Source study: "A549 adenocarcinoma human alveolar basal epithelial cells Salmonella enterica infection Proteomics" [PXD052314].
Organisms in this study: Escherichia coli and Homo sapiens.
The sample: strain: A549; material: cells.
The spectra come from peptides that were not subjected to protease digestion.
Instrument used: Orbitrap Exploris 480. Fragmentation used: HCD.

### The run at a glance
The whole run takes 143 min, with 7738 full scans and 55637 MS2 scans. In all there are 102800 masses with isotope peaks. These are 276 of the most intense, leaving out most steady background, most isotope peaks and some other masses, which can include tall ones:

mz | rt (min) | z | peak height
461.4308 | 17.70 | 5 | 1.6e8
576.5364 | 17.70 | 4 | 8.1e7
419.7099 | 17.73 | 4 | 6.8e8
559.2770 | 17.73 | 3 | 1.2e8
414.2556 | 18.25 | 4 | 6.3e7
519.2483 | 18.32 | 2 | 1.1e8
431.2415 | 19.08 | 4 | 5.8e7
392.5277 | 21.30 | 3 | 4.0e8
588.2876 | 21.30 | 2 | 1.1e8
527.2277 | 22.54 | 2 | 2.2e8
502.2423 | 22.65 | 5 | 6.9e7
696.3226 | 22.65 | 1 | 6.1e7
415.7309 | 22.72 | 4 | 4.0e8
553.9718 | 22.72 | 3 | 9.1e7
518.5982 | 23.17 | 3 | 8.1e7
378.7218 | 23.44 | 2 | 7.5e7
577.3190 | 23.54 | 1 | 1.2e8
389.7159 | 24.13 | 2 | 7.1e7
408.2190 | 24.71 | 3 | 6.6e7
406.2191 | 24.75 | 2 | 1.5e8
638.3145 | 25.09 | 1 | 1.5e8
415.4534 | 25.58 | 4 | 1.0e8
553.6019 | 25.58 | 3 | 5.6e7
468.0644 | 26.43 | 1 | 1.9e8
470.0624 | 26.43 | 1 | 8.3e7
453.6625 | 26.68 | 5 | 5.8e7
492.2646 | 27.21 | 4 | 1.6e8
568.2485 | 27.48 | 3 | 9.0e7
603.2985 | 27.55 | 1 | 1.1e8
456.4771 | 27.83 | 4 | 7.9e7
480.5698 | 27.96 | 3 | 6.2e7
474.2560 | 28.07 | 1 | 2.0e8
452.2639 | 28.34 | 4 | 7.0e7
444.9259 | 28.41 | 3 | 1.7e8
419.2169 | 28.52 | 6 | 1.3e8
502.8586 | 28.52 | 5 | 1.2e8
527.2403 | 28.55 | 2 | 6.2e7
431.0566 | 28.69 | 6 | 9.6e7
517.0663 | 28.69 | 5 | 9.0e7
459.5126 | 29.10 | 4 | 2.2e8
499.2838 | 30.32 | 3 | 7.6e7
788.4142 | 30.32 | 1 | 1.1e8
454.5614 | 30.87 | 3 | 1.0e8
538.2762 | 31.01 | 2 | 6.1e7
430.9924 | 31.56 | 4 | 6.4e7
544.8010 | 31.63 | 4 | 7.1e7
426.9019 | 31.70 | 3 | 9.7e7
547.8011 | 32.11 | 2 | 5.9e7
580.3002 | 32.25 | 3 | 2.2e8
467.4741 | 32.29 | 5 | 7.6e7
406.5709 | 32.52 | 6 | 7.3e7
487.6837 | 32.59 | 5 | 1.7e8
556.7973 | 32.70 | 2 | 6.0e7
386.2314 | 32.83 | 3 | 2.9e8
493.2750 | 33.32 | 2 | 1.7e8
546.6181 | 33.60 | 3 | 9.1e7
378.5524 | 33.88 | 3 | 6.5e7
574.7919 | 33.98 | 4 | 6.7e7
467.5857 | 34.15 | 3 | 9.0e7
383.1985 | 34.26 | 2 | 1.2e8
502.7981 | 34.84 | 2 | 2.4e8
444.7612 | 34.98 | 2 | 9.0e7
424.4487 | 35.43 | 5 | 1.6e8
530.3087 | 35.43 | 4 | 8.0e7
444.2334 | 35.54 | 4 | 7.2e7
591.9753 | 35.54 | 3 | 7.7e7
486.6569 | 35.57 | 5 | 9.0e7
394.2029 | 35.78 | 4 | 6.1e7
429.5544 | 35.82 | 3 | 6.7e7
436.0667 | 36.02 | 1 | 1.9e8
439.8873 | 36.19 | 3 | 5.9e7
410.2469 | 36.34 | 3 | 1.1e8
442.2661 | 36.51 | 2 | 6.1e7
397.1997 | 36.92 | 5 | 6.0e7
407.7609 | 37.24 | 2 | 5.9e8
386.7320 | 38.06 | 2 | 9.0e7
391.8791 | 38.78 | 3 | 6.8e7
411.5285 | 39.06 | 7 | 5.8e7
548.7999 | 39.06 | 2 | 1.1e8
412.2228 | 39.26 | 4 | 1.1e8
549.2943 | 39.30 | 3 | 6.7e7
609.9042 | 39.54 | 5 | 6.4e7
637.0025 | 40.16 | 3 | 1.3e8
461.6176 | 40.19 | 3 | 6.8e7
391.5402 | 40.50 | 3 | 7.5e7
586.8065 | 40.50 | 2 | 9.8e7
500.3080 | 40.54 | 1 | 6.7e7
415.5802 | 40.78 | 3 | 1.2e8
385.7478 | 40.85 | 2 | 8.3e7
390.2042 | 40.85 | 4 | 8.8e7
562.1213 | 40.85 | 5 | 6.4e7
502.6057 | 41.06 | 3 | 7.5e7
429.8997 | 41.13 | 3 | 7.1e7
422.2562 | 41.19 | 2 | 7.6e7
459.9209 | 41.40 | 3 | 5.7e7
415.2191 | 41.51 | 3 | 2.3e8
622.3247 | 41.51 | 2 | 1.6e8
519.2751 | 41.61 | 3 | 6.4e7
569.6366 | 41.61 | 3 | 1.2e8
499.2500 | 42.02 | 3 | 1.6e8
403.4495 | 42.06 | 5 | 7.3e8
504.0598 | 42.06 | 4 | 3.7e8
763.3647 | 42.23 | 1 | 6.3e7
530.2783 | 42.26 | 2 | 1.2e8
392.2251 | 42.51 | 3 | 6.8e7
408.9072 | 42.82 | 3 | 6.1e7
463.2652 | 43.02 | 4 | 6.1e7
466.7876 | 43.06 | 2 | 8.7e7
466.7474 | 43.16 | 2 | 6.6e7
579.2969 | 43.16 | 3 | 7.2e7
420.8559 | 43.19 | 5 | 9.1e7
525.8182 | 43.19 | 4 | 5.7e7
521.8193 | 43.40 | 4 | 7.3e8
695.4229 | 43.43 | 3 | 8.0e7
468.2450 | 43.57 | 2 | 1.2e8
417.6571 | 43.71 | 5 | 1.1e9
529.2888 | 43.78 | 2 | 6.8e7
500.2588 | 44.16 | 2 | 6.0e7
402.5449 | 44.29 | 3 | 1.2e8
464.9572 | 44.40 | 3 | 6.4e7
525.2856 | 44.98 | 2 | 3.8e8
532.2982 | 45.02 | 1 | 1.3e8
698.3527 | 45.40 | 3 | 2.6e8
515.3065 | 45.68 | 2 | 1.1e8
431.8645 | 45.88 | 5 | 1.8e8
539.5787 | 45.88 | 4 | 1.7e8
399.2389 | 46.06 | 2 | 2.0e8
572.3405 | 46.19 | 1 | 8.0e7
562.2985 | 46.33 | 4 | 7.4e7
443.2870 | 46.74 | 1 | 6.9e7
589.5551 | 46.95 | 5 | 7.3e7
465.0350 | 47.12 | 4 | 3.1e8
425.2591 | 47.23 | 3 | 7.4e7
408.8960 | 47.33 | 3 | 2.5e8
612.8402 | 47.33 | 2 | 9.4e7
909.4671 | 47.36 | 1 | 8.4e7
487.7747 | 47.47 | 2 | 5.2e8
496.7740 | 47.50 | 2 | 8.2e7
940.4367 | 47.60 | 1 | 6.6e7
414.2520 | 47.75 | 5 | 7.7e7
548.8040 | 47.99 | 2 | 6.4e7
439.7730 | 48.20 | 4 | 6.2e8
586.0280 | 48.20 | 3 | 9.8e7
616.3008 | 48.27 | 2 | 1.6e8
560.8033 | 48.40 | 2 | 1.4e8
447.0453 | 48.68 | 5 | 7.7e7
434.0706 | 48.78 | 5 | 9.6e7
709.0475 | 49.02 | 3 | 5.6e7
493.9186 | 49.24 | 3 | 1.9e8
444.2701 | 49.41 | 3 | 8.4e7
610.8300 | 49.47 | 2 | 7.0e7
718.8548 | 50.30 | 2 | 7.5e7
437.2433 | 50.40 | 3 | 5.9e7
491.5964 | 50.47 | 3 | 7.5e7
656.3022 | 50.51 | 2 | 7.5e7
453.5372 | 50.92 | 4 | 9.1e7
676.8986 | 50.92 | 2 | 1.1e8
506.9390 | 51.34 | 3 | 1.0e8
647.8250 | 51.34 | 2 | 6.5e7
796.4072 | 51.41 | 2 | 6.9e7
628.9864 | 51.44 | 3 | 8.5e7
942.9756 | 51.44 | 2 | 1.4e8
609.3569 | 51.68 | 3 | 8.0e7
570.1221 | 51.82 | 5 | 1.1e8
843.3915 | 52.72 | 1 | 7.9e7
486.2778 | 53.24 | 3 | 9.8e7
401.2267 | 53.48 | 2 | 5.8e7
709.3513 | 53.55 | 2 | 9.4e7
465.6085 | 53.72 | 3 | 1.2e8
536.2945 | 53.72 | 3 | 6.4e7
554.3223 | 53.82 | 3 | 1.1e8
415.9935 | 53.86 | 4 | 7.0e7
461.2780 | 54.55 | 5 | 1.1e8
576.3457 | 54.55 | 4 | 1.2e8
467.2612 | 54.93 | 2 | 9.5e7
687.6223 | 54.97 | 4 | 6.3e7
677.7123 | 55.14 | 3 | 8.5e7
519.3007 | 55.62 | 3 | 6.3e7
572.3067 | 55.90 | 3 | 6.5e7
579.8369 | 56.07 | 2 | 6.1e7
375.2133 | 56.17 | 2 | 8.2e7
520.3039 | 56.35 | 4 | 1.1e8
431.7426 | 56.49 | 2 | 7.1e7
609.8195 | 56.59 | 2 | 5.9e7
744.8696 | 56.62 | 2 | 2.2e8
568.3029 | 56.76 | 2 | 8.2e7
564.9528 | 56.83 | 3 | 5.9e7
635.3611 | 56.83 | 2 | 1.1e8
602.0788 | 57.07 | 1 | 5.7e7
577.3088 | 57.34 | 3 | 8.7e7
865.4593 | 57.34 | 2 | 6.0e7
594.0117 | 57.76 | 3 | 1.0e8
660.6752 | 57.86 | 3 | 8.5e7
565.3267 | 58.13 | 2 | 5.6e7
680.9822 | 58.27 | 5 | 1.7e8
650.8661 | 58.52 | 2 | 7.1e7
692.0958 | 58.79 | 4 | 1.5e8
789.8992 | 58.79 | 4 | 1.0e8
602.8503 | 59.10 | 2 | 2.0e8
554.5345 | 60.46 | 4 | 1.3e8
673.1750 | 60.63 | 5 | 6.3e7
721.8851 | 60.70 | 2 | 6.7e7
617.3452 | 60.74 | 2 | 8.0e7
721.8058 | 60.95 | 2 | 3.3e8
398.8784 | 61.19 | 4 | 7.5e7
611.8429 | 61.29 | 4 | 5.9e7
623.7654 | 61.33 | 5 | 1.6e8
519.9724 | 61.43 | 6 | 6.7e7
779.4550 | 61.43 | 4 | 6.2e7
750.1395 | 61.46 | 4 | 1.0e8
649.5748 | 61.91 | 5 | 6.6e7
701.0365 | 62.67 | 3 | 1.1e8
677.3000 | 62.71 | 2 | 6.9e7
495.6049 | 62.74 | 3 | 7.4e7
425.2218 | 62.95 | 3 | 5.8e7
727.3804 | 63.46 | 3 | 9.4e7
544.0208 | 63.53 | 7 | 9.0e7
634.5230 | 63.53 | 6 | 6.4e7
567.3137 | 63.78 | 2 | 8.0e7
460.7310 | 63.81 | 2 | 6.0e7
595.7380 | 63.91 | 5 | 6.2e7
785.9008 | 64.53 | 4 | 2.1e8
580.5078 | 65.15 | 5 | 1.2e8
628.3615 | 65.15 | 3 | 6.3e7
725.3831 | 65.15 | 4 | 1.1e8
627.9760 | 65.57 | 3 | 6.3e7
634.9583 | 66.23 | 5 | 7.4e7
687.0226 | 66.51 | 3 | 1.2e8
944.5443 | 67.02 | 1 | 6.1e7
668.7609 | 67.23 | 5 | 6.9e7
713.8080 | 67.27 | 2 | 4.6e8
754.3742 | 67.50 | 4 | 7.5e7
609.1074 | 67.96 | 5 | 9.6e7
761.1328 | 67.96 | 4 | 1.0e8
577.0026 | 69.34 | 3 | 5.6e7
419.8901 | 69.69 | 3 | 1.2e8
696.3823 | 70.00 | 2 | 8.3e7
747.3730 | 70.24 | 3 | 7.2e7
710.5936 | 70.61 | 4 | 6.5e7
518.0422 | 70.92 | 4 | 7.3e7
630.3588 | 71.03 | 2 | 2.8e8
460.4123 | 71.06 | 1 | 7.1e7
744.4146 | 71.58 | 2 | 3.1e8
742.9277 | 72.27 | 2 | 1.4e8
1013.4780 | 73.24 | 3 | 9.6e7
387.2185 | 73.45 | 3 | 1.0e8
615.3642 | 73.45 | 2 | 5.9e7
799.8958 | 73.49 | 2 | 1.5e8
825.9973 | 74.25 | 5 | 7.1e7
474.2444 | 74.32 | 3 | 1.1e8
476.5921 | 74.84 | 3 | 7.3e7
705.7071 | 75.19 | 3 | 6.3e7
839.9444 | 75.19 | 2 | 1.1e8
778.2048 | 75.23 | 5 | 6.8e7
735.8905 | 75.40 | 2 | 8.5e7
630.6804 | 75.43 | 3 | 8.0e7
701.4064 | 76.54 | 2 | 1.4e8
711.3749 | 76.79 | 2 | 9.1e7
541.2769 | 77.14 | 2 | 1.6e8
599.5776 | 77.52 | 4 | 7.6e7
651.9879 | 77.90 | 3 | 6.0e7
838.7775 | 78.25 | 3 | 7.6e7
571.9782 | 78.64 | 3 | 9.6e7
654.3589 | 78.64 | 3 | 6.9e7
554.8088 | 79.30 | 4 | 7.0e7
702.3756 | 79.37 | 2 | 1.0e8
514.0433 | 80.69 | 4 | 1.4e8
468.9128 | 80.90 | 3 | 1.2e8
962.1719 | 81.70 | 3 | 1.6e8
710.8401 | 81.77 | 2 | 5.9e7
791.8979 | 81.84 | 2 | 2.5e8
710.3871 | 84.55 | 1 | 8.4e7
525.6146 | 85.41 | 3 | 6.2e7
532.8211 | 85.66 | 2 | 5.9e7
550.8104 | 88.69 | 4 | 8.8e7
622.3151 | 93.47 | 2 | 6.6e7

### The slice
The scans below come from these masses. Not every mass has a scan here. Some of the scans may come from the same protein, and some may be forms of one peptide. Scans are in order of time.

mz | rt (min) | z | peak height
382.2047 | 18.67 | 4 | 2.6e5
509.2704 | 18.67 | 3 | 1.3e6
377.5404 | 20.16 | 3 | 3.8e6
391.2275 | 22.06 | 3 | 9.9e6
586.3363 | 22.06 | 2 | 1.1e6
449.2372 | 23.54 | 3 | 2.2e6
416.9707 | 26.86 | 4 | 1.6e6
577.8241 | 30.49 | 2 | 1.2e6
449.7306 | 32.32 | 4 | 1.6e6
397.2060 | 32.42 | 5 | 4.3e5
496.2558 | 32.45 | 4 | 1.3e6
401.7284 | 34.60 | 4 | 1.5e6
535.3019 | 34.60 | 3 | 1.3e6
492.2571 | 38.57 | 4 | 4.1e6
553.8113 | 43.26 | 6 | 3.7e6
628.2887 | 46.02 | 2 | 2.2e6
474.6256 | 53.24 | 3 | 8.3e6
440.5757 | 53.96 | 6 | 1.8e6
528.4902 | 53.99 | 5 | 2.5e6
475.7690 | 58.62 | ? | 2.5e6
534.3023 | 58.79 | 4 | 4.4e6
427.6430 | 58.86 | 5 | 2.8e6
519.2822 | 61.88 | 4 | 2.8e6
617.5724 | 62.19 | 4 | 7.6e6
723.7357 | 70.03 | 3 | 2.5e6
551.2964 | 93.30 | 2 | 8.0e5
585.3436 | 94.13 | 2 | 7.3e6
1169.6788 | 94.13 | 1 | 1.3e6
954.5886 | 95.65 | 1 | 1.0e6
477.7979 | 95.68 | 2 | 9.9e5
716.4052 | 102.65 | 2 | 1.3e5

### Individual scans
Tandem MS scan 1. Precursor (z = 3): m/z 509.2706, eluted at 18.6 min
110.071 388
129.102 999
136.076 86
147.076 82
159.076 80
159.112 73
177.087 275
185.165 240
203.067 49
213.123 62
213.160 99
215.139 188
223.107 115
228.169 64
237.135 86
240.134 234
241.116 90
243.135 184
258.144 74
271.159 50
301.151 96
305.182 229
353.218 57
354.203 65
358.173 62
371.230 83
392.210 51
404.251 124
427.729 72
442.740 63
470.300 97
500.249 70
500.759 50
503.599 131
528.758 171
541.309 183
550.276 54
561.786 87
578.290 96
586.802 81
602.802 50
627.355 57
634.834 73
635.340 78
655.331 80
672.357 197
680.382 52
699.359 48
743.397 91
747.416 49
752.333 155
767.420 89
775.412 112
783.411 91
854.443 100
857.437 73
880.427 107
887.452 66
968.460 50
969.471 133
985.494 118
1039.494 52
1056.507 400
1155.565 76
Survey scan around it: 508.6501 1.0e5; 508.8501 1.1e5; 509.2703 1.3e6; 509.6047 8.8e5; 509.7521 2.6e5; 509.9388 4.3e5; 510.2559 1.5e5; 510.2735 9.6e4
Candidate: KELVSDANQHVKSA
ID confidence: almost certain, 99%
Interpreted peaks:
110.071 immonium H
159.076 y(2)-H2O+
177.087 y(2)+
185.165 int LV-CO
203.067 int SD
213.160 int LV
215.139 int EL-CO
228.169 int VK
237.135 int HV
240.134 b(2)-H2O+
241.116 b(2)-NH3+
243.135 int EL
258.144 b(2)+
271.159 y(5)++
305.182 y(3)+
353.218 b(3)-H2O+
354.203 b(3)-NH3+
371.230 b(3)+
392.210 y(7)++
404.251 y(4)+
427.729 y(8)++
470.300 b(4)+
503.599 p-NH3+++
528.758 y(10)++
541.309 y(5)+
561.786 b(10)++
578.290 y(11)++
602.802 b(11)-NH3++
634.834 y(12)++
635.340 y(12)++ M+1
655.331 b(6)-NH3+
672.357 b(6)+
699.359 y(13)++
743.397 b(7)+
783.411 y(7)+
854.443 y(8)+
857.437 b(8)+
968.460 b(9)-NH3+
969.471 y(9)+
985.494 b(9)+
1039.494 y(10)-NH3+
1056.507 y(10)+
1155.565 y(11)+

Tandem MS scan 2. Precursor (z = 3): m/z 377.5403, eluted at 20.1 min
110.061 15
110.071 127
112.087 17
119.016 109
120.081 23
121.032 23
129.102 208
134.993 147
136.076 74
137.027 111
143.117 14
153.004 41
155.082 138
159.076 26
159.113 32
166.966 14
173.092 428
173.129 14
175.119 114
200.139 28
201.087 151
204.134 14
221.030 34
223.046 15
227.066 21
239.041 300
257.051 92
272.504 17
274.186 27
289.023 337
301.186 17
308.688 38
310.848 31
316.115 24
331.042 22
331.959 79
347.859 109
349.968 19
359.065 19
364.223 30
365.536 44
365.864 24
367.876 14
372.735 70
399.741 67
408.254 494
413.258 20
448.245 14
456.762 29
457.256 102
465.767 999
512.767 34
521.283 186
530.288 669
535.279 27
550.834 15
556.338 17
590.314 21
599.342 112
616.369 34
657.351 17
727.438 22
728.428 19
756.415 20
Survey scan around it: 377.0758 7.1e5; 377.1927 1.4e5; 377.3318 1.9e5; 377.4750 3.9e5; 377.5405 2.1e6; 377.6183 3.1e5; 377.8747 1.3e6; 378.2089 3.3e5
Candidate: AEDAKWRVR
ID confidence: almost certain, 98%
Interpreted peaks:
112.087 immonium R-NH3
173.092 a(2)+
175.119 y(1)+
200.139 int AK
201.087 b(2)+
272.504 y(6)+++
274.186 y(2)+
308.688 y(4)++
310.848 y(7)+++
316.115 b(3)+
364.223 y(5)-NH3++
372.735 y(5)++
399.741 y(6)-NH3++
408.254 y(6)++
413.258 y(3)-NH3+
456.762 y(7)-H2O++
457.256 y(7)-NH3++
465.767 y(7)++
521.283 y(8)-H2O++
530.288 y(8)++
599.342 y(4)-NH3+
616.369 y(4)+
727.438 y(5)-NH3+

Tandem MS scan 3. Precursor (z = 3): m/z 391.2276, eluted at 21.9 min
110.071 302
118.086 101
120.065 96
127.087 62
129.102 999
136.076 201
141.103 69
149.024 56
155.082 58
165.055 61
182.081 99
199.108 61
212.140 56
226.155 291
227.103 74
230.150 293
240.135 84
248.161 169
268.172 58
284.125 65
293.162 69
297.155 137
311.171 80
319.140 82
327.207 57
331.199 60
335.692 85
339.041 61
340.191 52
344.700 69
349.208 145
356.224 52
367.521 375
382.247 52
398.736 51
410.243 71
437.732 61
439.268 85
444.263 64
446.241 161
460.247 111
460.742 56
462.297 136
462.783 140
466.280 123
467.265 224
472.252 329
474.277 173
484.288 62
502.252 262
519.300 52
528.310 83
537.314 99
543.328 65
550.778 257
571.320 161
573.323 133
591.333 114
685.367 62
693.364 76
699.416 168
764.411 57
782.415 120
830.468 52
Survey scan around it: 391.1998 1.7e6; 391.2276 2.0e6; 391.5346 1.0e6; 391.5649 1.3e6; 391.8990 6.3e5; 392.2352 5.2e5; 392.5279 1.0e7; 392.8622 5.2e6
Candidate: QKAVGPEITKT
ID confidence: almost certain, 99%
Interpreted peaks:
120.065 y(1)+
230.150 y(2)-H2O+
240.135 b(2)-NH3+
248.161 y(2)+
284.125 int GPE
311.171 b(3)-NH3+
331.199 y(3)-H2O+
335.692 y(6)-H2O++
344.700 y(6)++
349.208 y(3)+
410.243 b(4)-NH3+
462.297 y(4)+
466.280 b(5)-H2O+
467.265 b(5)-NH3+
484.288 b(5)+
573.323 y(5)-H2O+
591.333 y(5)+
693.364 b(7)-NH3+

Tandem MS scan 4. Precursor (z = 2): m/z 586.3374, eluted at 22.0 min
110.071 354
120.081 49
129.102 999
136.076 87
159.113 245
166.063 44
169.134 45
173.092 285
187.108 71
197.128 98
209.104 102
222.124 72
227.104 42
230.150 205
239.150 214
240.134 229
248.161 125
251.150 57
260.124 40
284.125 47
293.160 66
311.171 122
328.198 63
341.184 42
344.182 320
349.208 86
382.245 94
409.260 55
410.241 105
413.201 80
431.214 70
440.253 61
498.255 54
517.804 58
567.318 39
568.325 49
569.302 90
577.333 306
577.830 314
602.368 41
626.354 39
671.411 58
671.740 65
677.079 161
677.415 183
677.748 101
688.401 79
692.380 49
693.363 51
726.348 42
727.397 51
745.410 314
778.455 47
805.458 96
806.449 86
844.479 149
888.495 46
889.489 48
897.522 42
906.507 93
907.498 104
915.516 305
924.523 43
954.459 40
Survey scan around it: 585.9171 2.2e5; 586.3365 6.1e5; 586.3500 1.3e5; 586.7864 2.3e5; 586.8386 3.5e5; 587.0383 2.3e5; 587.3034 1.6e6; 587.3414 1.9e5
Candidate: QKAVGPEITKT
ID confidence: almost certain, 99%
Interpreted peaks:
227.104 int PE
230.150 y(2)-H2O+
239.150 b(2)-H2O+
240.134 b(2)-NH3+
248.161 y(2)+
284.125 int GPE
311.171 b(3)-NH3+
328.198 b(3)+
344.182 int EIT
349.208 y(3)+
409.260 b(4)-H2O+
410.241 b(4)-NH3+
517.804 b(10)-H2O++
577.333 p-H2O++
577.830 p-NH3++
692.380 b(7)-H2O+
693.363 b(7)-NH3+
727.397 y(7)-H2O+
745.410 y(7)+
805.458 b(8)-H2O+
806.449 b(8)-NH3+
844.479 y(8)+
906.507 b(9)-H2O+
907.498 b(9)-NH3+
915.516 y(9)+
924.523 b(9)+

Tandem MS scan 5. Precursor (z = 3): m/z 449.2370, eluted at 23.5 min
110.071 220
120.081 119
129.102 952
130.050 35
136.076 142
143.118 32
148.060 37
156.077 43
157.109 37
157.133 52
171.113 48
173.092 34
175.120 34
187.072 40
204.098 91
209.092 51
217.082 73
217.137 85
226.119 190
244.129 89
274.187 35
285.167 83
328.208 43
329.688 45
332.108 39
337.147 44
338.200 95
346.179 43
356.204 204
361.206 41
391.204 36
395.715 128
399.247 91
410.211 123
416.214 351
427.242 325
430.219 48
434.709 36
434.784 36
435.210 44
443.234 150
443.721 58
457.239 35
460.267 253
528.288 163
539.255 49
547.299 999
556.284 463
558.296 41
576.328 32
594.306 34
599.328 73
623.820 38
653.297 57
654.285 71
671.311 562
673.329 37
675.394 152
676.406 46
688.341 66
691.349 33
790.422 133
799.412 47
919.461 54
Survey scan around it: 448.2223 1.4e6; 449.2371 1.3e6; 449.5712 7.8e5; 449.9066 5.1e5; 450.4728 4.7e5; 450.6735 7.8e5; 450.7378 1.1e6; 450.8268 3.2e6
Candidate: RQAAEDKSWRV
ID confidence: almost certain, 99%
Interpreted peaks:
244.129 int DK
274.187 y(2)+
285.167 b(2)+
328.208 a(3)+
329.688 y(5)-NH3++
338.200 y(5)++
356.204 b(3)+
391.204 b(7)-H2O++
395.715 y(6)++
399.247 a(4)+
410.211 b(4)-NH3+
427.242 b(4)+
430.219 int SWR
435.210 b(8)-NH3++
443.234 p-H2O+++
443.721 b(8)++
460.267 y(3)+
528.288 a(5)+
539.255 b(5)-NH3+
547.299 y(4)+
556.284 b(5)+
653.297 b(6)-H2O+
654.285 b(6)-NH3+
671.311 b(6)+
675.394 y(5)+
790.422 y(6)+
799.412 b(7)+
919.461 y(7)+

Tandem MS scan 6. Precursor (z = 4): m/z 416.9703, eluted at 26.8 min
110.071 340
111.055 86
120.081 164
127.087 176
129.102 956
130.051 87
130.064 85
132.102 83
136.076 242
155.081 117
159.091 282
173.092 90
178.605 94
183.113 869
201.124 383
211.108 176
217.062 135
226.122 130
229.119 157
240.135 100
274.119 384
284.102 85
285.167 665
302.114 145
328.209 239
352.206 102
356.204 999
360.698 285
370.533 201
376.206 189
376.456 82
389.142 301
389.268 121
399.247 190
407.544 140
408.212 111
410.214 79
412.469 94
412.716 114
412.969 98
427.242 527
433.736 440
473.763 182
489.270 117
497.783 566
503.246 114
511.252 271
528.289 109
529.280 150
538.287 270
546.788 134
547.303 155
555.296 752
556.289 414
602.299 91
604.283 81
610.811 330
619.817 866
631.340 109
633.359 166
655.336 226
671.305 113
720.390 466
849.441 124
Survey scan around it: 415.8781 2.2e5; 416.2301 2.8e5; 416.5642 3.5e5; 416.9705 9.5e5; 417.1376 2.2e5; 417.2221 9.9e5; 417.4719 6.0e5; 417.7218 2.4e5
Compared with scan 5, the neutral mass is about 319.16 Da heavier. Shared peaks include that scan's b(2)+, b(3)+, b(4)+, b(5)+ and b(6)+. Moved by the same mass, divided by the ion's charge: scan 5's y(5)++ to 497.783 (y(7)++ here), y(6)++ to 555.296 (y(8)++ here).
Candidate: RQAAEDKSWRVRY
ID confidence: almost certain, 99%
Interpreted peaks:
136.076 immonium Y
159.091 immonium W
178.605 b(3)++
274.119 int SW
285.167 b(2)+
328.209 a(3)+
356.204 b(3)+
370.533 y(8)+++
399.247 a(4)+
410.214 b(10)+++
412.469 p-H2O++++
412.716 p-NH3++++
412.969 p-NH3++++ M+1
427.242 b(4)+
433.736 y(6)++
489.270 y(7)-NH3++
497.783 y(7)++
528.289 a(5)+
546.788 y(8)-NH3++
555.296 y(8)++
556.289 b(5)+
610.811 y(9)-H2O++
619.817 y(9)++
655.336 y(10)++
671.305 b(6)+
849.441 y(6)-NH3+

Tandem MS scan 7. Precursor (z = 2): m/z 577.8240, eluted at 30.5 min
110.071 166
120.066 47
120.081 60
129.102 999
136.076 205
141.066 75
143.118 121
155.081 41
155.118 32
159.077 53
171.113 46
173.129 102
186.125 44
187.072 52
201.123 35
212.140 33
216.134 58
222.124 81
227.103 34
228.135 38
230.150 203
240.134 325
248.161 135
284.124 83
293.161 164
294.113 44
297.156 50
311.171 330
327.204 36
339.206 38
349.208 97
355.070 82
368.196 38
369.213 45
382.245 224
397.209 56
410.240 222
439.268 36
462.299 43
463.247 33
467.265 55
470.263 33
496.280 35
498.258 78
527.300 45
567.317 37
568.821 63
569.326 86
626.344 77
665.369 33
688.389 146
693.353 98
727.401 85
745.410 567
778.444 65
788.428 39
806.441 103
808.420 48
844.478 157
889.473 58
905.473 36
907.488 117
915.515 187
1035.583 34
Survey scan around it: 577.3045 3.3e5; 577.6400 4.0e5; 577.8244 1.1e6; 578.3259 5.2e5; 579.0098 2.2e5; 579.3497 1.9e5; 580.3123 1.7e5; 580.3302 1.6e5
Against scan 4, this peptide measures about 17.03 Da lighter. The peaks in common include scan 4's y(2)+, y(3)+, y(7)+, y(8)+ and y(9)+. Moved by the same mass: scan 4's b(3)+ to 311.171, b(9)+ to 907.488.
Candidate: (pyro)-QKAVGPEITKT
ID confidence: almost certain, 99%
Interpreted peaks:
120.066 y(1)+
143.118 int AV-CO
155.081 int GP
171.113 int AV
212.140 a(2)+
222.124 b(2)-H2O+
227.103 int PE
228.135 int AVG
230.150 y(2)-H2O+
240.134 b(2)+
248.161 y(2)+
284.124 int GPE
293.161 b(3)-H2O+
311.171 b(3)+
349.208 y(3)+
382.245 a(4)+
397.209 int GPEI
410.240 b(4)+
439.268 a(5)+
467.265 b(5)+
568.821 p-H2O++
569.326 int PEITK
688.389 y(6)+
693.353 b(7)+
727.401 y(7)-H2O+
745.410 y(7)+
778.444 a(8)+
788.428 b(8)-H2O+
806.441 b(8)+
844.478 y(8)+
889.473 b(9)-H2O+
907.488 b(9)+
915.515 y(9)+
1035.583 b(10)+

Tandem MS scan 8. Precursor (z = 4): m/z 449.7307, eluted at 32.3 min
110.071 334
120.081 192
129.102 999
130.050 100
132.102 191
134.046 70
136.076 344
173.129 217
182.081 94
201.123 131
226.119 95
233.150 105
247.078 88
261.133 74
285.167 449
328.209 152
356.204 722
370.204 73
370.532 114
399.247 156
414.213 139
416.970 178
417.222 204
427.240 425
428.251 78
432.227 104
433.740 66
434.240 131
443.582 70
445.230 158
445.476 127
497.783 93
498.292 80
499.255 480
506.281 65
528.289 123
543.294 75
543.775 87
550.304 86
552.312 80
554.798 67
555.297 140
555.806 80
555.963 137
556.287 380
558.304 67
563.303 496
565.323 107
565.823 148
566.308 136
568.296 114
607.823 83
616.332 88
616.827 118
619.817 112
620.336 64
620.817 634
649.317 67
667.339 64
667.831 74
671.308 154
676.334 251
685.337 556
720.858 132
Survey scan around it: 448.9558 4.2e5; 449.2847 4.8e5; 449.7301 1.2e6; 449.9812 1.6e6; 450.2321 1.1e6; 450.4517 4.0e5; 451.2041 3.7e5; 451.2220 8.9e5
Against scan 6, the neutral mass is about 131.04 Da heavier. Shared peaks include scan 6's b(2)+, b(3)+, b(4)+, b(5)+ and b(6)+. Shifted by that mass, divided by the ion's charge: scan 6's y(6)++ to 499.255 (y(7)++ here), y(7)++ to 563.303 (y(8)++ here), y(8)++ to 620.817 (y(9)++ here), y(8)+++ to 414.213 (y(9)+++ here), y(9)++ to 685.337 (y(10)++ here).
Candidate: RQAAEDKSWRVRYM
ID confidence: almost certain, 99%
Interpreted peaks:
136.076 immonium Y
285.167 b(2)+
328.209 a(3)+
356.204 b(3)+
399.247 a(4)+
414.213 y(9)+++
427.240 b(4)+
445.230 p-H2O++++
445.476 p-NH3++++
499.255 y(7)++
528.289 a(5)+
556.287 b(5)+
563.303 y(8)++
568.296 y(4)+
620.817 y(9)++
671.308 b(6)+
676.334 y(10)-H2O++
685.337 y(10)++
720.858 y(11)++

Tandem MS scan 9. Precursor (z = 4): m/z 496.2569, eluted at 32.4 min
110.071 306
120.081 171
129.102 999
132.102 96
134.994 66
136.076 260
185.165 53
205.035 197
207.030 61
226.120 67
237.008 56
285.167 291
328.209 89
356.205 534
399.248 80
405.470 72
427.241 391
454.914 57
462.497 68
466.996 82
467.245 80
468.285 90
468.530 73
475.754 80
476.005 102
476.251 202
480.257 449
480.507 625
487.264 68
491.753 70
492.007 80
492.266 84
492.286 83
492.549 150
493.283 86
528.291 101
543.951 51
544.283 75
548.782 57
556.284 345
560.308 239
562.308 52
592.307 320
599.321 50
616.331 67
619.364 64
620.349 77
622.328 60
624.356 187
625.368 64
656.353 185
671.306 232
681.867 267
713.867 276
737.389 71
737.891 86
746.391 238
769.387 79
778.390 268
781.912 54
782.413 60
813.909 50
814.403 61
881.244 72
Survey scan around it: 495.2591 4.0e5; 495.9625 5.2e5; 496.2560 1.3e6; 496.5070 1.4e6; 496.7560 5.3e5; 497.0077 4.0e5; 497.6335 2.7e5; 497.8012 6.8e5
Relative to scan 8, the neutral mass is about 186.10 Da heavier. Recurring here: that scan's b(2)+, b(3)+, b(4)+, b(5)+ and b(6)+. Moved by the same mass, divided by the ion's charge: that scan's y(7)++ to 592.307 (y(9)++ here), y(8)++ to 656.353 (y(10)++ here), y(9)++ to 713.867 (y(11)++ here), y(9)+++ to 476.251 (y(11)+++ here), y(10)++ to 778.390 (y(12)++ here).
Candidate: RQAAEDKSWRVRYM(ox)VA
ID confidence: highly likely, 90%
Interpreted peaks:
136.076 immonium Y
285.167 b(2)+
328.209 a(3)+
356.205 b(3)+
399.248 a(4)+
427.241 b(4)+
476.251 y(11)+++
480.257 p-CH4SO++++
480.507 p-CH4SO++++ M+1
491.753 p-H2O++++
492.007 p-H2O++++ M+1
528.291 a(5)+
556.284 b(5)+
560.308 y(9)-CH4SO++
592.307 y(9)++
624.356 y(10)-CH4SO++
656.353 y(10)++
671.306 b(6)+
681.867 y(11)-CH4SO++
713.867 y(11)++
746.391 y(12)-CH4SO++
769.387 y(12)-H2O++
778.390 y(12)++
781.912 y(13)-CH4SO++
782.413 y(13)-CH4SO++ M+1
813.909 y(13)++

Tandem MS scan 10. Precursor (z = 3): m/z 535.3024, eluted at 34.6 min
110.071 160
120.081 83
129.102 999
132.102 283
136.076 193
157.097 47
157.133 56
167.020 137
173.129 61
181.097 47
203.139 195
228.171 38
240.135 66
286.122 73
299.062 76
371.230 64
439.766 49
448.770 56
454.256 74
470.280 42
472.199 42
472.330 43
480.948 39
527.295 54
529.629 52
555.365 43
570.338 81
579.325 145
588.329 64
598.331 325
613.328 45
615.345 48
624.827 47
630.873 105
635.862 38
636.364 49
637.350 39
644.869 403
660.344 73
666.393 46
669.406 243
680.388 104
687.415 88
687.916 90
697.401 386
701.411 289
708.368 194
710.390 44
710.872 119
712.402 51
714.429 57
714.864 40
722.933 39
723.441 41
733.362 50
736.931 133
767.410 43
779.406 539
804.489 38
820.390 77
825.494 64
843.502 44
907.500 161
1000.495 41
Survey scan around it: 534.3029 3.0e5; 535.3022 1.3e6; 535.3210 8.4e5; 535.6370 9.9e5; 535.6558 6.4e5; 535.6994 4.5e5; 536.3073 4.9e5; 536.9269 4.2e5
Candidate: PRVSSAVKAELRQY
ID confidence: highly likely, 90%
Interpreted peaks:
136.076 immonium Y
439.766 b(9)-H2O++
448.770 b(9)++
454.256 y(7)++
527.295 b(5)+
529.629 p-NH3+++
570.338 a(6)+
579.325 y(4)+
598.331 b(6)+
669.406 a(7)+
697.401 b(7)+
708.368 y(5)+
779.406 y(6)+
825.494 b(8)+
907.500 y(7)+

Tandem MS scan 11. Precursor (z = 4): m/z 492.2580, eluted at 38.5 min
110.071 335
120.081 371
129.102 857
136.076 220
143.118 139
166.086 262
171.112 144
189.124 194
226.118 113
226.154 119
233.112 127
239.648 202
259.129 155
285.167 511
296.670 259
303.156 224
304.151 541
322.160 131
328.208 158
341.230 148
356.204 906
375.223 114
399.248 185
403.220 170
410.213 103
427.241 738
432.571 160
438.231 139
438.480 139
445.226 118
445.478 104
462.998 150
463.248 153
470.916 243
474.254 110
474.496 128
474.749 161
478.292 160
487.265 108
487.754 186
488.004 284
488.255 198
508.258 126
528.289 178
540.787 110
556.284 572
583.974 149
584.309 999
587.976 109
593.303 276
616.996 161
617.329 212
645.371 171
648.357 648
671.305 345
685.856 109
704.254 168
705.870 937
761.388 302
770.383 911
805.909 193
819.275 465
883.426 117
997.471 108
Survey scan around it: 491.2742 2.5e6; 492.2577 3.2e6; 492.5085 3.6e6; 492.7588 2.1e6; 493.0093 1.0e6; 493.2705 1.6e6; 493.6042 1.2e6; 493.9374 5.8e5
Against scan 9, this peptide measures about 16.00 Da lighter. The peaks in common include that scan's b(2)+, b(3)+, b(4)+, b(5)+ and b(6)+. Moved by the same mass, divided by the ion's charge: that scan's y(9)++ to 584.309, y(10)++ to 648.357, y(11)++ to 705.870, y(11)+++ to 470.916, y(13)++ to 805.909.
Candidate: RQAAEDKSWRVRYMVA
ID confidence: almost certain, 99%
Interpreted peaks:
136.076 immonium Y
171.112 y(2)-H2O+
189.124 y(2)+
285.167 b(2)+
328.208 a(3)+
356.204 b(3)+
399.248 a(4)+
410.213 b(10)+++
427.241 b(4)+
432.571 y(10)+++
470.916 y(11)+++
487.754 p-H2O++++
488.004 p-NH3++++
488.255 p-NH3++++ M+1
528.289 a(5)+
540.787 y(8)++
556.284 b(5)+
584.309 y(9)++
593.303 b(14)+++
648.357 y(10)++
671.305 b(6)+
705.870 y(11)++
761.388 y(12)-H2O++
805.909 y(13)++

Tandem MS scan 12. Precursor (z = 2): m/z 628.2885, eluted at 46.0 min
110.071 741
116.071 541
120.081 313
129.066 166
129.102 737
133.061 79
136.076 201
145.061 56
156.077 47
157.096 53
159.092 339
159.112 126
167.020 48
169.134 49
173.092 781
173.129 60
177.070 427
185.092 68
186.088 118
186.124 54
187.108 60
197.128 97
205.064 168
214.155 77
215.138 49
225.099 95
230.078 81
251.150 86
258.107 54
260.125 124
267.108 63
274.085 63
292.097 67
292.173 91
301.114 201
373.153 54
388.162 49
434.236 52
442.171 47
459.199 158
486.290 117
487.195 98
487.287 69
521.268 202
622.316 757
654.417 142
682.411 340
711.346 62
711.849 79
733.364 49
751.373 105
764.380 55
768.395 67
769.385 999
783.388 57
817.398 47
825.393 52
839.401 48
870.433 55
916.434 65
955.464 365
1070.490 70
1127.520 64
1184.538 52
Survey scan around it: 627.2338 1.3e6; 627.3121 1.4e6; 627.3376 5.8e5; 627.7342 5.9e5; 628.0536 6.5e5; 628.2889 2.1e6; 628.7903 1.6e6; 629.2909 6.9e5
Candidate: AGGDWFTSRTSA
ID confidence: almost certain, 99%
Interpreted peaks:
120.081 immonium F
129.066 b(2)+
159.092 immonium W
186.088 b(3)+
230.078 int GGD
260.125 y(3)-H2O+
301.114 b(4)+
434.236 y(4)+
459.199 a(5)+
487.195 b(5)+
521.268 y(5)+
622.316 y(6)+
751.373 y(7)-H2O+
769.385 y(7)+
955.464 y(8)+
1070.490 y(9)+
1127.520 y(10)+
1184.538 y(11)+

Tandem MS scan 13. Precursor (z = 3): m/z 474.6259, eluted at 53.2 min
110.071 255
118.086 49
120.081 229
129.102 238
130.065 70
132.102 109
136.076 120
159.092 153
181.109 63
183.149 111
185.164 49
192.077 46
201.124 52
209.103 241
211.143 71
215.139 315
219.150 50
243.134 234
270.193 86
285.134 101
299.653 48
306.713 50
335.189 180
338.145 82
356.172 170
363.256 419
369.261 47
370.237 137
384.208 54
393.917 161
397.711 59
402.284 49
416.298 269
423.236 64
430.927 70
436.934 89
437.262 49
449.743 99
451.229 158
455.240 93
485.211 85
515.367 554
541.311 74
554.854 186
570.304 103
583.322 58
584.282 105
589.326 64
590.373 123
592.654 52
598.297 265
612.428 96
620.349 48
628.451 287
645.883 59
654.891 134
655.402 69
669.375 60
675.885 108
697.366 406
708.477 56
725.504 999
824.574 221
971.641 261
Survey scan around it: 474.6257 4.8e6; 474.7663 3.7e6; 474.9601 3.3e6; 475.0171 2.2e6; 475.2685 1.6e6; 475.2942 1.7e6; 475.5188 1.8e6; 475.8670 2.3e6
Candidate: LEAHFVPLVKRL
ID confidence: almost certain, 99%
Interpreted peaks:
110.071 immonium H
120.081 immonium F
132.102 y(1)+
181.109 int AH-CO
183.149 int PL-CO
209.103 int AH
211.143 int PL
215.139 a(2)+
243.134 b(2)+
270.193 y(2)-H2O+
285.134 int HF
299.653 b(5)++
338.145 int EAH
356.172 int AHF
363.256 y(6)++
370.237 y(9)+++
393.917 y(10)+++
397.711 b(7)++
416.298 y(3)+
423.236 a(4)+
436.934 y(11)+++
451.229 b(4)+
455.240 int AHFV
515.367 y(4)+
554.854 y(9)++
570.304 a(5)+
590.373 y(10)++
598.297 b(5)+
628.451 y(5)+
645.883 b(11)++
654.891 y(11)++
669.375 a(6)+
697.366 b(6)+
708.477 y(6)-NH3+
725.504 y(6)+
824.574 y(7)+
971.641 y(8)+

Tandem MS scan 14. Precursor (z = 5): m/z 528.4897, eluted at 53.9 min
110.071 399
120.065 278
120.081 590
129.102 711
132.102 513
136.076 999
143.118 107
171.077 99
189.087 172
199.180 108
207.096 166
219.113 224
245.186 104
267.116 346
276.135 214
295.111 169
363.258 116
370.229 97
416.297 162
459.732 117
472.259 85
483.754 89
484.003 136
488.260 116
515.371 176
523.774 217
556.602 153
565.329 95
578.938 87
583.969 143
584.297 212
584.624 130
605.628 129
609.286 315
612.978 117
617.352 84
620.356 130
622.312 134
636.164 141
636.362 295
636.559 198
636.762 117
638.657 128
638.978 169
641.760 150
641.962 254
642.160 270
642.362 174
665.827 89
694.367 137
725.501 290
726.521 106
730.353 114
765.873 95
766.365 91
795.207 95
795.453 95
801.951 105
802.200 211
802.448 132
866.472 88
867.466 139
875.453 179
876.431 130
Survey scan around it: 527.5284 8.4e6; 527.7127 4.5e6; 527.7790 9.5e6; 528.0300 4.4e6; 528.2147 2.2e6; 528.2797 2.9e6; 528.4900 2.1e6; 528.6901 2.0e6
Relative to scan 13, the neutral mass is about 1216.56 Da heavier. The peaks in common include scan 13's y(1)+, y(3)+, y(4)+, y(6)+ and y(6)++.
Candidate: RAISHEHSPSDLEAHFVPLVKRL
ID confidence: almost certain, 99%
Interpreted peaks:
110.071 immonium H
120.081 immonium F
132.102 y(1)+
363.258 y(6)++
416.297 y(3)+
459.732 b(8)++
515.371 y(4)+
556.602 b(15)+++
565.329 b(5)+
605.628 b(16)+++
609.286 b(11)++
638.657 b(17)+++
665.827 b(12)++
694.367 b(6)+
725.501 y(6)+
730.353 b(13)++
765.873 b(14)++

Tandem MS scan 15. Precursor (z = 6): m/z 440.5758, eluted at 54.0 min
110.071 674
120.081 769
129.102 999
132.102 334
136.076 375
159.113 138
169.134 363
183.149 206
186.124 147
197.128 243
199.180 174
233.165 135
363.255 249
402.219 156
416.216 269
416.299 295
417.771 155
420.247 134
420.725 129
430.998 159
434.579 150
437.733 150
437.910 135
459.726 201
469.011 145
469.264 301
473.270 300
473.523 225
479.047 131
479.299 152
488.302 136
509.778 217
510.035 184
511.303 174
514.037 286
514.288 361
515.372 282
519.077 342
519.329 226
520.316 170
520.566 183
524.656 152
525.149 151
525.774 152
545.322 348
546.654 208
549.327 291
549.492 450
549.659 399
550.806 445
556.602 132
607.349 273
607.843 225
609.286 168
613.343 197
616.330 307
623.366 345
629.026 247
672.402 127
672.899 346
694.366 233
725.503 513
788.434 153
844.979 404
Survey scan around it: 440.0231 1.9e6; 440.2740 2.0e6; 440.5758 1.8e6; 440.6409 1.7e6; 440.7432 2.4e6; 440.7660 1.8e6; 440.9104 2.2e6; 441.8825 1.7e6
Same neutral mass as scan 14, at another charge and at about the same time. Recurring here: that scan's b(8)++, b(11)++, b(15)+++, y(1)+, y(3)+, y(4)+, y(6)+ and y(6)++.
Candidate: RAISHEHSPSDLEAHFVPLVKRL
ID confidence: highly likely, 90%
Interpreted peaks:
110.071 immonium H
120.081 immonium F
132.102 y(1)+
363.255 y(6)++
416.216 b(7)++
416.299 y(3)+
459.726 b(8)++
515.372 y(4)+
556.602 b(15)+++
609.286 b(11)++
694.366 b(6)+
725.503 y(6)+

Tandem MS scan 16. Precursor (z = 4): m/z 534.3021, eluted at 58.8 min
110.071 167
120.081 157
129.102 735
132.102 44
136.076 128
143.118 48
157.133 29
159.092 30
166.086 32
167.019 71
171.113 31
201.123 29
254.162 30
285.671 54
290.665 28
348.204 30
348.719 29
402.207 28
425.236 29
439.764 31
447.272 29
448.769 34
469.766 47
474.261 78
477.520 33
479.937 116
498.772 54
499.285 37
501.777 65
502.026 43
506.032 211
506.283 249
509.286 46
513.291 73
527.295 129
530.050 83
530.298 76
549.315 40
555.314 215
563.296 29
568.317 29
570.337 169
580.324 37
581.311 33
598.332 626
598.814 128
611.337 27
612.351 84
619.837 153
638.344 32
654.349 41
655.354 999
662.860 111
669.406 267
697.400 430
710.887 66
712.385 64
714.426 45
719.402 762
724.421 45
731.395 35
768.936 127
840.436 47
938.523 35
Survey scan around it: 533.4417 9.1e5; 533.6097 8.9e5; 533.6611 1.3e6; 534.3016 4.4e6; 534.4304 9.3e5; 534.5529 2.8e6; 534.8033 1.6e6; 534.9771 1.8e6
Relative to scan 10, this peptide measures about 530.29 Da heavier. Recurring here: that scan's b(5)+, b(6)+, b(7)+ and b(9)++. Moved by the same mass, divided by the ion's charge: scan 10's y(7)++ to 719.402 (y(11)++ here).
Candidate: PRVSSAVKAELRQYFRNL
ID confidence: almost certain, 99%
Interpreted peaks:
120.081 immonium F
132.102 y(1)+
136.076 immonium Y
143.118 int AV-CO
171.113 int AV
254.162 b(2)+
290.665 b(6)-H2O++
439.764 b(9)-H2O++
448.769 b(9)++
479.937 y(11)+++
498.772 y(7)++
509.286 b(5)-H2O+
513.291 b(10)++
527.295 b(5)+
530.050 p-NH3++++
530.298 p-NH3++++ M+1
549.315 y(4)+
555.314 y(8)++
570.337 a(6)+
580.324 b(6)-H2O+
598.332 b(6)+
619.837 y(9)++
655.354 y(10)++
669.406 a(7)+
697.400 b(7)+
710.887 y(11)-NH3++
712.385 y(5)+
719.402 y(11)++
768.936 y(12)++
840.436 y(6)+

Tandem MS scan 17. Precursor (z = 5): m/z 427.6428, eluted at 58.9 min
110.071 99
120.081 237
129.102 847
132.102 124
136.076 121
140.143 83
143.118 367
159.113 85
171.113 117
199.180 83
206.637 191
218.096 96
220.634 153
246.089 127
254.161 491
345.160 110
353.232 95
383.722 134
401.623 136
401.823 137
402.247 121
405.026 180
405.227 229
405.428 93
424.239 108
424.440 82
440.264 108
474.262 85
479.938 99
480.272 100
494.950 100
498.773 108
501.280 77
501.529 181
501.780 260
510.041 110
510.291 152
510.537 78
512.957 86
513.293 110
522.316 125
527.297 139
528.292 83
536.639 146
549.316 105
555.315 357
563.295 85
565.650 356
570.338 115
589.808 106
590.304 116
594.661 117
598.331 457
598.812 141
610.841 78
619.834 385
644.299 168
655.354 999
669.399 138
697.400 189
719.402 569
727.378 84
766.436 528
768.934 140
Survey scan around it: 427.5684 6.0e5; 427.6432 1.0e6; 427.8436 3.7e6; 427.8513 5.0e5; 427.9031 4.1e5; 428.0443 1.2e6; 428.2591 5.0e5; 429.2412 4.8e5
Same neutral mass as scan 16, at another charge and at about the same time. Recurring here: that scan's y(4)+, y(7)++, y(8)++, y(9)++, y(10)++, y(11)++, y(11)+++ and y(12)++.
Candidate: PRVSSAVKAELRQYFRNL
ID confidence: almost certain, 99%
Interpreted peaks:
120.081 immonium F
132.102 y(1)+
136.076 immonium Y
143.118 int AV-CO
171.113 int AV
220.634 b(4)++
254.161 b(2)+
353.232 b(3)+
402.247 y(3)+
424.239 p-NH3^5
424.440 p-NH3^5 M+1
440.264 b(4)+
479.938 y(11)+++
480.272 y(11)+++ M+1
498.773 y(7)++
512.957 y(12)+++
513.293 b(10)++
527.297 b(5)+
536.639 y(13)+++
549.316 y(4)+
555.315 y(8)++
565.650 y(14)+++
570.338 a(6)+
594.661 y(15)+++
598.331 b(6)+
619.834 y(9)++
655.354 y(10)++
697.400 b(7)+
719.402 y(11)++
768.934 y(12)++

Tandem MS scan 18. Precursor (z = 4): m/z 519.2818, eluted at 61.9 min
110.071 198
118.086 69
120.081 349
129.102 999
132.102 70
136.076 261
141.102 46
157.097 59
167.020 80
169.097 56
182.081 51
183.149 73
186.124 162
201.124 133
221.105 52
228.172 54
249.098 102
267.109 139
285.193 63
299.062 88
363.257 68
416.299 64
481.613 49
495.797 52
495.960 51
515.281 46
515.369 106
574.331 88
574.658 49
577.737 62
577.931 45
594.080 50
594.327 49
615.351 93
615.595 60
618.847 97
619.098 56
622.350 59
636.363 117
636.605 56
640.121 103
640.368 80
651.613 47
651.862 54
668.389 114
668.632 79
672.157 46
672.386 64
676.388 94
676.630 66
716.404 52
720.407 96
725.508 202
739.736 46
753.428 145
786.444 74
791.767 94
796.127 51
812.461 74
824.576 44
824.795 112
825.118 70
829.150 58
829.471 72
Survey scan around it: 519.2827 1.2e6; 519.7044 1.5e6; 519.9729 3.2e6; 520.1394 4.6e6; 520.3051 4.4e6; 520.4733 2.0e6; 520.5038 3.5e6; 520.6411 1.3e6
Against scan 15, the neutral mass is about 564.31 Da lighter. Recurring here: that scan's y(1)+, y(3)+, y(4)+, y(6)+ and y(6)++.
Candidate: EHSPSDLEAHFVPLVKRL
ID confidence: highly likely, 90%
Interpreted peaks:
110.071 immonium H
120.081 immonium F
132.102 y(1)+
249.098 b(2)-H2O+
267.109 b(2)+
363.257 y(6)++
416.299 y(3)+
515.369 y(4)+
574.331 y(15)+++
725.508 y(6)+
812.461 y(14)++
824.576 y(7)+

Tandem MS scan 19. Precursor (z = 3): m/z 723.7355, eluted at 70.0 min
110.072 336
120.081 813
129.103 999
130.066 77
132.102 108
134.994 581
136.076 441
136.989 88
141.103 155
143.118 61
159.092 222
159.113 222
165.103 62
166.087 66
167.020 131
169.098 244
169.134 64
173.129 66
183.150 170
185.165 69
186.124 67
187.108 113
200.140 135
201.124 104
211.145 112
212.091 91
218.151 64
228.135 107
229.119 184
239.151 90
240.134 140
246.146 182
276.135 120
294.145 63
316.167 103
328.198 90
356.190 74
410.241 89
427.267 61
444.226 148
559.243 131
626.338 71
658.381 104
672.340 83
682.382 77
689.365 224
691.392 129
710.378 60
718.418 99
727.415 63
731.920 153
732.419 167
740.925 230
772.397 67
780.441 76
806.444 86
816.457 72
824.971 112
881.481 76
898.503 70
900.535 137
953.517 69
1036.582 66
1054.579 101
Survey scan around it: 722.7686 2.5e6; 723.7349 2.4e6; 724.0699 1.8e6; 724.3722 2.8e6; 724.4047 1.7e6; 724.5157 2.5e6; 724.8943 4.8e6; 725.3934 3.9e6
Candidate: QKAVGPEITKTDLVPAFQNL
ID confidence: highly likely, 90%
Interpreted peaks:
120.081 b(2)-H2O++
132.102 y(1)+
228.135 y(2)-H2O+
229.119 y(2)-NH3+
239.151 b(2)-H2O+
240.134 b(2)-NH3+
246.146 y(2)+
316.167 int PAF
328.198 b(3)+
410.241 b(4)-NH3+
427.267 b(4)+
444.226 int PAFQ
626.338 b(12)-NH3++
672.340 y(6)-NH3+
682.382 b(13)-H2O++
689.365 y(6)+
691.392 b(13)++
710.378 b(7)+
731.920 b(14)-H2O++
732.419 b(14)-NH3++
740.925 b(14)++
780.441 b(15)-H2O++
806.444 b(8)-NH3+
816.457 b(16)-NH3++
824.971 b(16)++
898.503 b(17)++

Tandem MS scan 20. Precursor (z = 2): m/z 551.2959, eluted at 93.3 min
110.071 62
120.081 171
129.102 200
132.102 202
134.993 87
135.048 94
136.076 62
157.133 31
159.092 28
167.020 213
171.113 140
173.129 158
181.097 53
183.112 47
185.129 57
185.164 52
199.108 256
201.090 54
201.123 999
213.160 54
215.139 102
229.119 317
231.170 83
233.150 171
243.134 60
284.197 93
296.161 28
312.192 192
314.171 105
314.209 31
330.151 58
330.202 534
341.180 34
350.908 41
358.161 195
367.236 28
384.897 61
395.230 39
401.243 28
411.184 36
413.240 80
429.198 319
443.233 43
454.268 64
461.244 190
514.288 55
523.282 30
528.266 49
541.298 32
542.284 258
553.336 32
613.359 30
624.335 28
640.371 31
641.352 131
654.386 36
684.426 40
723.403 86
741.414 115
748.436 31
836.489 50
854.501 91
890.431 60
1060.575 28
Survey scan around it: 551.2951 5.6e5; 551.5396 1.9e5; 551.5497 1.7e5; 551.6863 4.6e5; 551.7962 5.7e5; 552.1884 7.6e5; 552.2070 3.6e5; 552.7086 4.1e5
Candidate: DLEALVMPTL
ID confidence: almost certain, 99%
Interpreted peaks:
132.102 y(1)+
157.133 int AL-CO
171.113 int PT-CO
181.097 int PT-H2O
185.129 int AL
185.164 int LV-CO
199.108 int PT
201.123 a(2)+
213.160 int LV
215.139 y(2)-H2O+
229.119 b(2)+
233.150 y(2)+
243.134 int LE
284.197 int ALV
296.161 int LEA-H2O
312.192 y(3)-H2O+
314.171 int LEA
330.151 int MPT
330.202 y(3)+
358.161 b(3)+
411.184 b(4)-H2O+
413.240 int EALV
429.198 b(4)+
443.233 y(4)-H2O+
461.244 y(4)+
514.288 a(5)+
542.284 b(5)+
613.359 a(6)+
641.352 b(6)+

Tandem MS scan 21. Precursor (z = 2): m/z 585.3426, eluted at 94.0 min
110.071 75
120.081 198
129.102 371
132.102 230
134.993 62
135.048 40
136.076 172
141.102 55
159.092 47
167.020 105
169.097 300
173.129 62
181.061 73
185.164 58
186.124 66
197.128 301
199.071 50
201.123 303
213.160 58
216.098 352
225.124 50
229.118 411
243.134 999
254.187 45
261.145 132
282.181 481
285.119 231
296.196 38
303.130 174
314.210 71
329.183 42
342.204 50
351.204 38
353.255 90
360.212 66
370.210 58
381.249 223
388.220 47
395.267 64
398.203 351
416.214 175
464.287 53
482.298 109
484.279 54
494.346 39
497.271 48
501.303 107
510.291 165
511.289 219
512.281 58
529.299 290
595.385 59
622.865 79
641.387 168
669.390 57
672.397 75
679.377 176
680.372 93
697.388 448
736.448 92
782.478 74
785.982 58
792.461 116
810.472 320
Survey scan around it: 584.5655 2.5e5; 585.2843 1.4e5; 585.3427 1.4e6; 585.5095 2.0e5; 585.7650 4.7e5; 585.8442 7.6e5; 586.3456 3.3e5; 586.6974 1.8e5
Candidate: SQSLLPAIVEL
ID confidence: almost certain, 99%
Interpreted peaks:
132.102 y(1)+
141.102 int PA-CO
169.097 int PA
173.129 int SL-CO
185.164 int IV-CO
199.071 b(2)-NH3+
201.123 int SL
213.160 int IV
216.098 b(2)+
229.118 int VE
243.134 y(2)-H2O+
261.145 y(2)+
282.181 int LPA
285.119 b(3)-H2O+
296.196 int SLL-H2O
303.130 b(3)+
314.210 int SLL
329.183 int QSL
342.204 y(3)-H2O+
360.212 y(3)+
381.249 int PAIV
388.220 a(4)+
395.267 int LLPA
398.203 b(4)-H2O+
416.214 b(4)+
501.303 a(5)+
510.291 int PAIVE
511.289 b(5)-H2O+
529.299 b(5)+
641.387 y(6)+
669.390 a(7)+
679.377 b(7)-H2O+
697.388 b(7)+
782.478 a(8)+
792.461 b(8)-H2O+
810.472 b(8)+

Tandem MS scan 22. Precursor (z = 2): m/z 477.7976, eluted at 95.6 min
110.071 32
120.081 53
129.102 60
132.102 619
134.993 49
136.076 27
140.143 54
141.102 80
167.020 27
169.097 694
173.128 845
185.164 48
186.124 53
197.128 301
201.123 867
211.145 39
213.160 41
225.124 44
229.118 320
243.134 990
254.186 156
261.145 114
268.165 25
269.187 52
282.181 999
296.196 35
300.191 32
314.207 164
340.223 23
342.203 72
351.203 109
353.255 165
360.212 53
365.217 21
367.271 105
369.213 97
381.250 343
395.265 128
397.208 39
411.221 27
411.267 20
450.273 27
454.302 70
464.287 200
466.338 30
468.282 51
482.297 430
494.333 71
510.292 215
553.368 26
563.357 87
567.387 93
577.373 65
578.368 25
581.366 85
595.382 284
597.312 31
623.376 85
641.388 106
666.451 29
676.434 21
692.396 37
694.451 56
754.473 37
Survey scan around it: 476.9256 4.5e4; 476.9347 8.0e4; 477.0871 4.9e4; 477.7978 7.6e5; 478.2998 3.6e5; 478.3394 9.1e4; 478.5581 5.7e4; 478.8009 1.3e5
Compared with scan 21, this peptide measures about 215.09 Da lighter. Recurring here: scan 21's y(1)+, y(2)+, y(3)+ and y(6)+. Moved by the same mass: scan 21's b(4)+ to 201.123 (b(2)+ here), b(5)+ to 314.207 (b(3)+ here), b(7)+ to 482.297 (b(5)+ here), b(8)+ to 595.382 (b(6)+ here).
Candidate: SLLPAIVEL
ID confidence: almost certain, 99%
Interpreted peaks:
132.102 y(1)+
141.102 int PA-CO
169.097 int PA
173.128 a(2)+
185.164 int IV-CO
201.123 b(2)+
211.145 int LP
213.160 int IV
229.118 int VE
243.134 y(2)-H2O+
261.145 y(2)+
282.181 int LPA
296.196 b(3)-H2O+
314.207 b(3)+
342.203 y(3)-H2O+
360.212 y(3)+
381.250 int PAIV
395.265 int LLPA
454.302 a(5)+
464.287 b(5)-H2O+
482.297 b(5)+
510.292 int PAIVE
567.387 a(6)+
577.373 b(6)-H2O+
595.382 b(6)+
623.376 y(6)-H2O+
641.388 y(6)+
666.451 a(7)+
676.434 b(7)-H2O+
694.451 b(7)+
754.473 y(7)+

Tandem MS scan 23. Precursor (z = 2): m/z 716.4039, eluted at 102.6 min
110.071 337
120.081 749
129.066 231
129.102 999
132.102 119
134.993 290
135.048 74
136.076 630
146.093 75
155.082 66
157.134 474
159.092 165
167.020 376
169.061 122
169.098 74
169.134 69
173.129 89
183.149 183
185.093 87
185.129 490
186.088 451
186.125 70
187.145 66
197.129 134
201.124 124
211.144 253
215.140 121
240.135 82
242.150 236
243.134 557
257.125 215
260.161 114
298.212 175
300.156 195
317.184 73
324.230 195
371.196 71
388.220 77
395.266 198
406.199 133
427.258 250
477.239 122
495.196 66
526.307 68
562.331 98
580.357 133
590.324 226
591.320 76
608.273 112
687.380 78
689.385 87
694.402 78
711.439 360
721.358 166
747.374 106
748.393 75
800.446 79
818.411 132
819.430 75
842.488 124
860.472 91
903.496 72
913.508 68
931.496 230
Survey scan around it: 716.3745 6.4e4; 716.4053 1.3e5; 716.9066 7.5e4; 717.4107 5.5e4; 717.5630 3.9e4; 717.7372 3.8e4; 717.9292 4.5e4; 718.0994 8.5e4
Candidate: AIIEYMPLLAGQL
ID confidence: highly likely, 90%
Interpreted peaks:
132.102 y(1)+
136.076 immonium Y
157.134 a(2)+
185.129 b(2)+
242.150 y(2)-H2O+
243.134 y(2)-NH3+
257.125 int AGQ
260.161 y(2)+
298.212 b(3)+
300.156 y(3)-NH3+
317.184 y(3)+
324.230 int PLL
371.196 y(4)-NH3+
388.220 y(4)+
395.266 int PLLA
406.199 int IEY
427.258 b(4)+
590.324 b(5)+
694.402 y(7)-NH3+
711.439 y(7)+
721.358 b(6)+
818.411 b(7)+
842.488 y(8)+
931.496 b(8)+

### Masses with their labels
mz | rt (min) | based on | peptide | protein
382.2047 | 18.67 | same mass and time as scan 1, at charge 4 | KELVSDANQHVKSA | PPP2R1A
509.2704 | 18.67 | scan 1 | KELVSDANQHVKSA | PPP2R1A
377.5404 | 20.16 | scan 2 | AEDAKWRVR | PPP2R1A (or a close relative)
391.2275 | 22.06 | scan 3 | QKAVGPEITKT | PPP2R1A
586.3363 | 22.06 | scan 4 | QKAVGPEITKT | PPP2R1A
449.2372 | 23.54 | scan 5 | RQAAEDKSWRV | PPP2R1A (or a close relative)
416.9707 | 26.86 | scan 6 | RQAAEDKSWRVRY | PPP2R1A (or a close relative)
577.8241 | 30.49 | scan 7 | (pyro)-QKAVGPEITKT | PPP2R1A
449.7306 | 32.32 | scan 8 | RQAAEDKSWRVRYM | PPP2R1A (or a close relative)
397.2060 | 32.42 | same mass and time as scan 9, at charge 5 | RQAAEDKSWRVRYM(ox)VA | PPP2R1A (or a close relative)
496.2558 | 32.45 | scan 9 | RQAAEDKSWRVRYM(ox)VA | PPP2R1A (or a close relative)
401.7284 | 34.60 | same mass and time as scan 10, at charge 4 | PRVSSAVKAELRQY | PPP2R1A
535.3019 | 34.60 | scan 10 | PRVSSAVKAELRQY | PPP2R1A
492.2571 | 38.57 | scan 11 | RQAAEDKSWRVRYMVA | PPP2R1A (or a close relative)
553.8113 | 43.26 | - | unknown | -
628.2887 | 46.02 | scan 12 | AGGDWFTSRTSA | PPP2R1A
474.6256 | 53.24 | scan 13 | LEAHFVPLVKRL | PPP2R1A
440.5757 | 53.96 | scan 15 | RAISHEHSPSDLEAHFVPLVKRL | PPP2R1A
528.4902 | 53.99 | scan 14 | RAISHEHSPSDLEAHFVPLVKRL | PPP2R1A
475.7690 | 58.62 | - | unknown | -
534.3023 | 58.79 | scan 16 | PRVSSAVKAELRQYFRNL | PPP2R1A
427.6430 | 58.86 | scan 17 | PRVSSAVKAELRQYFRNL | PPP2R1A
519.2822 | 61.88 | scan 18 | EHSPSDLEAHFVPLVKRL | PPP2R1A
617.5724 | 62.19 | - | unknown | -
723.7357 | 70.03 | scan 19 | QKAVGPEITKTDLVPAFQNL | PPP2R1A
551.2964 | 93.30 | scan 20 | DLEALVMPTL | PPP2R1A
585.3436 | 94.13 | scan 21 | SQSLLPAIVEL | PPP2R1A (or a close relative)
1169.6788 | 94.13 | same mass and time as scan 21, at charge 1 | SQSLLPAIVEL | PPP2R1A (or a close relative)
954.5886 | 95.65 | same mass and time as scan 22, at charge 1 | SLLPAIVEL | PPP2R1A (or a close relative)
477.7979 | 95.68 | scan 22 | SLLPAIVEL | PPP2R1A (or a close relative)
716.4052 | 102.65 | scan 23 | AIIEYMPLLAGQL | PPP2R1A (or a close relative)

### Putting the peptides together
- Scans 1, 2, 3, 4, 5, 6, 7, 8, 9, 10, 11, 12, 13, 14, 15, 16, 17, 18, 19, 20, 21, 22 and 23: 18 peptides of Serine/threonine-protein phosphatase 2A 65 kDa regulatory subunit A alpha isoform (PPP2R1A, P30153). These scans cover residues 113-147, 156-173, 239-264, 271-290, 331-344, 401-420 and 422-434 of its 589 residues. 8 of the peptides could also come from a close relative.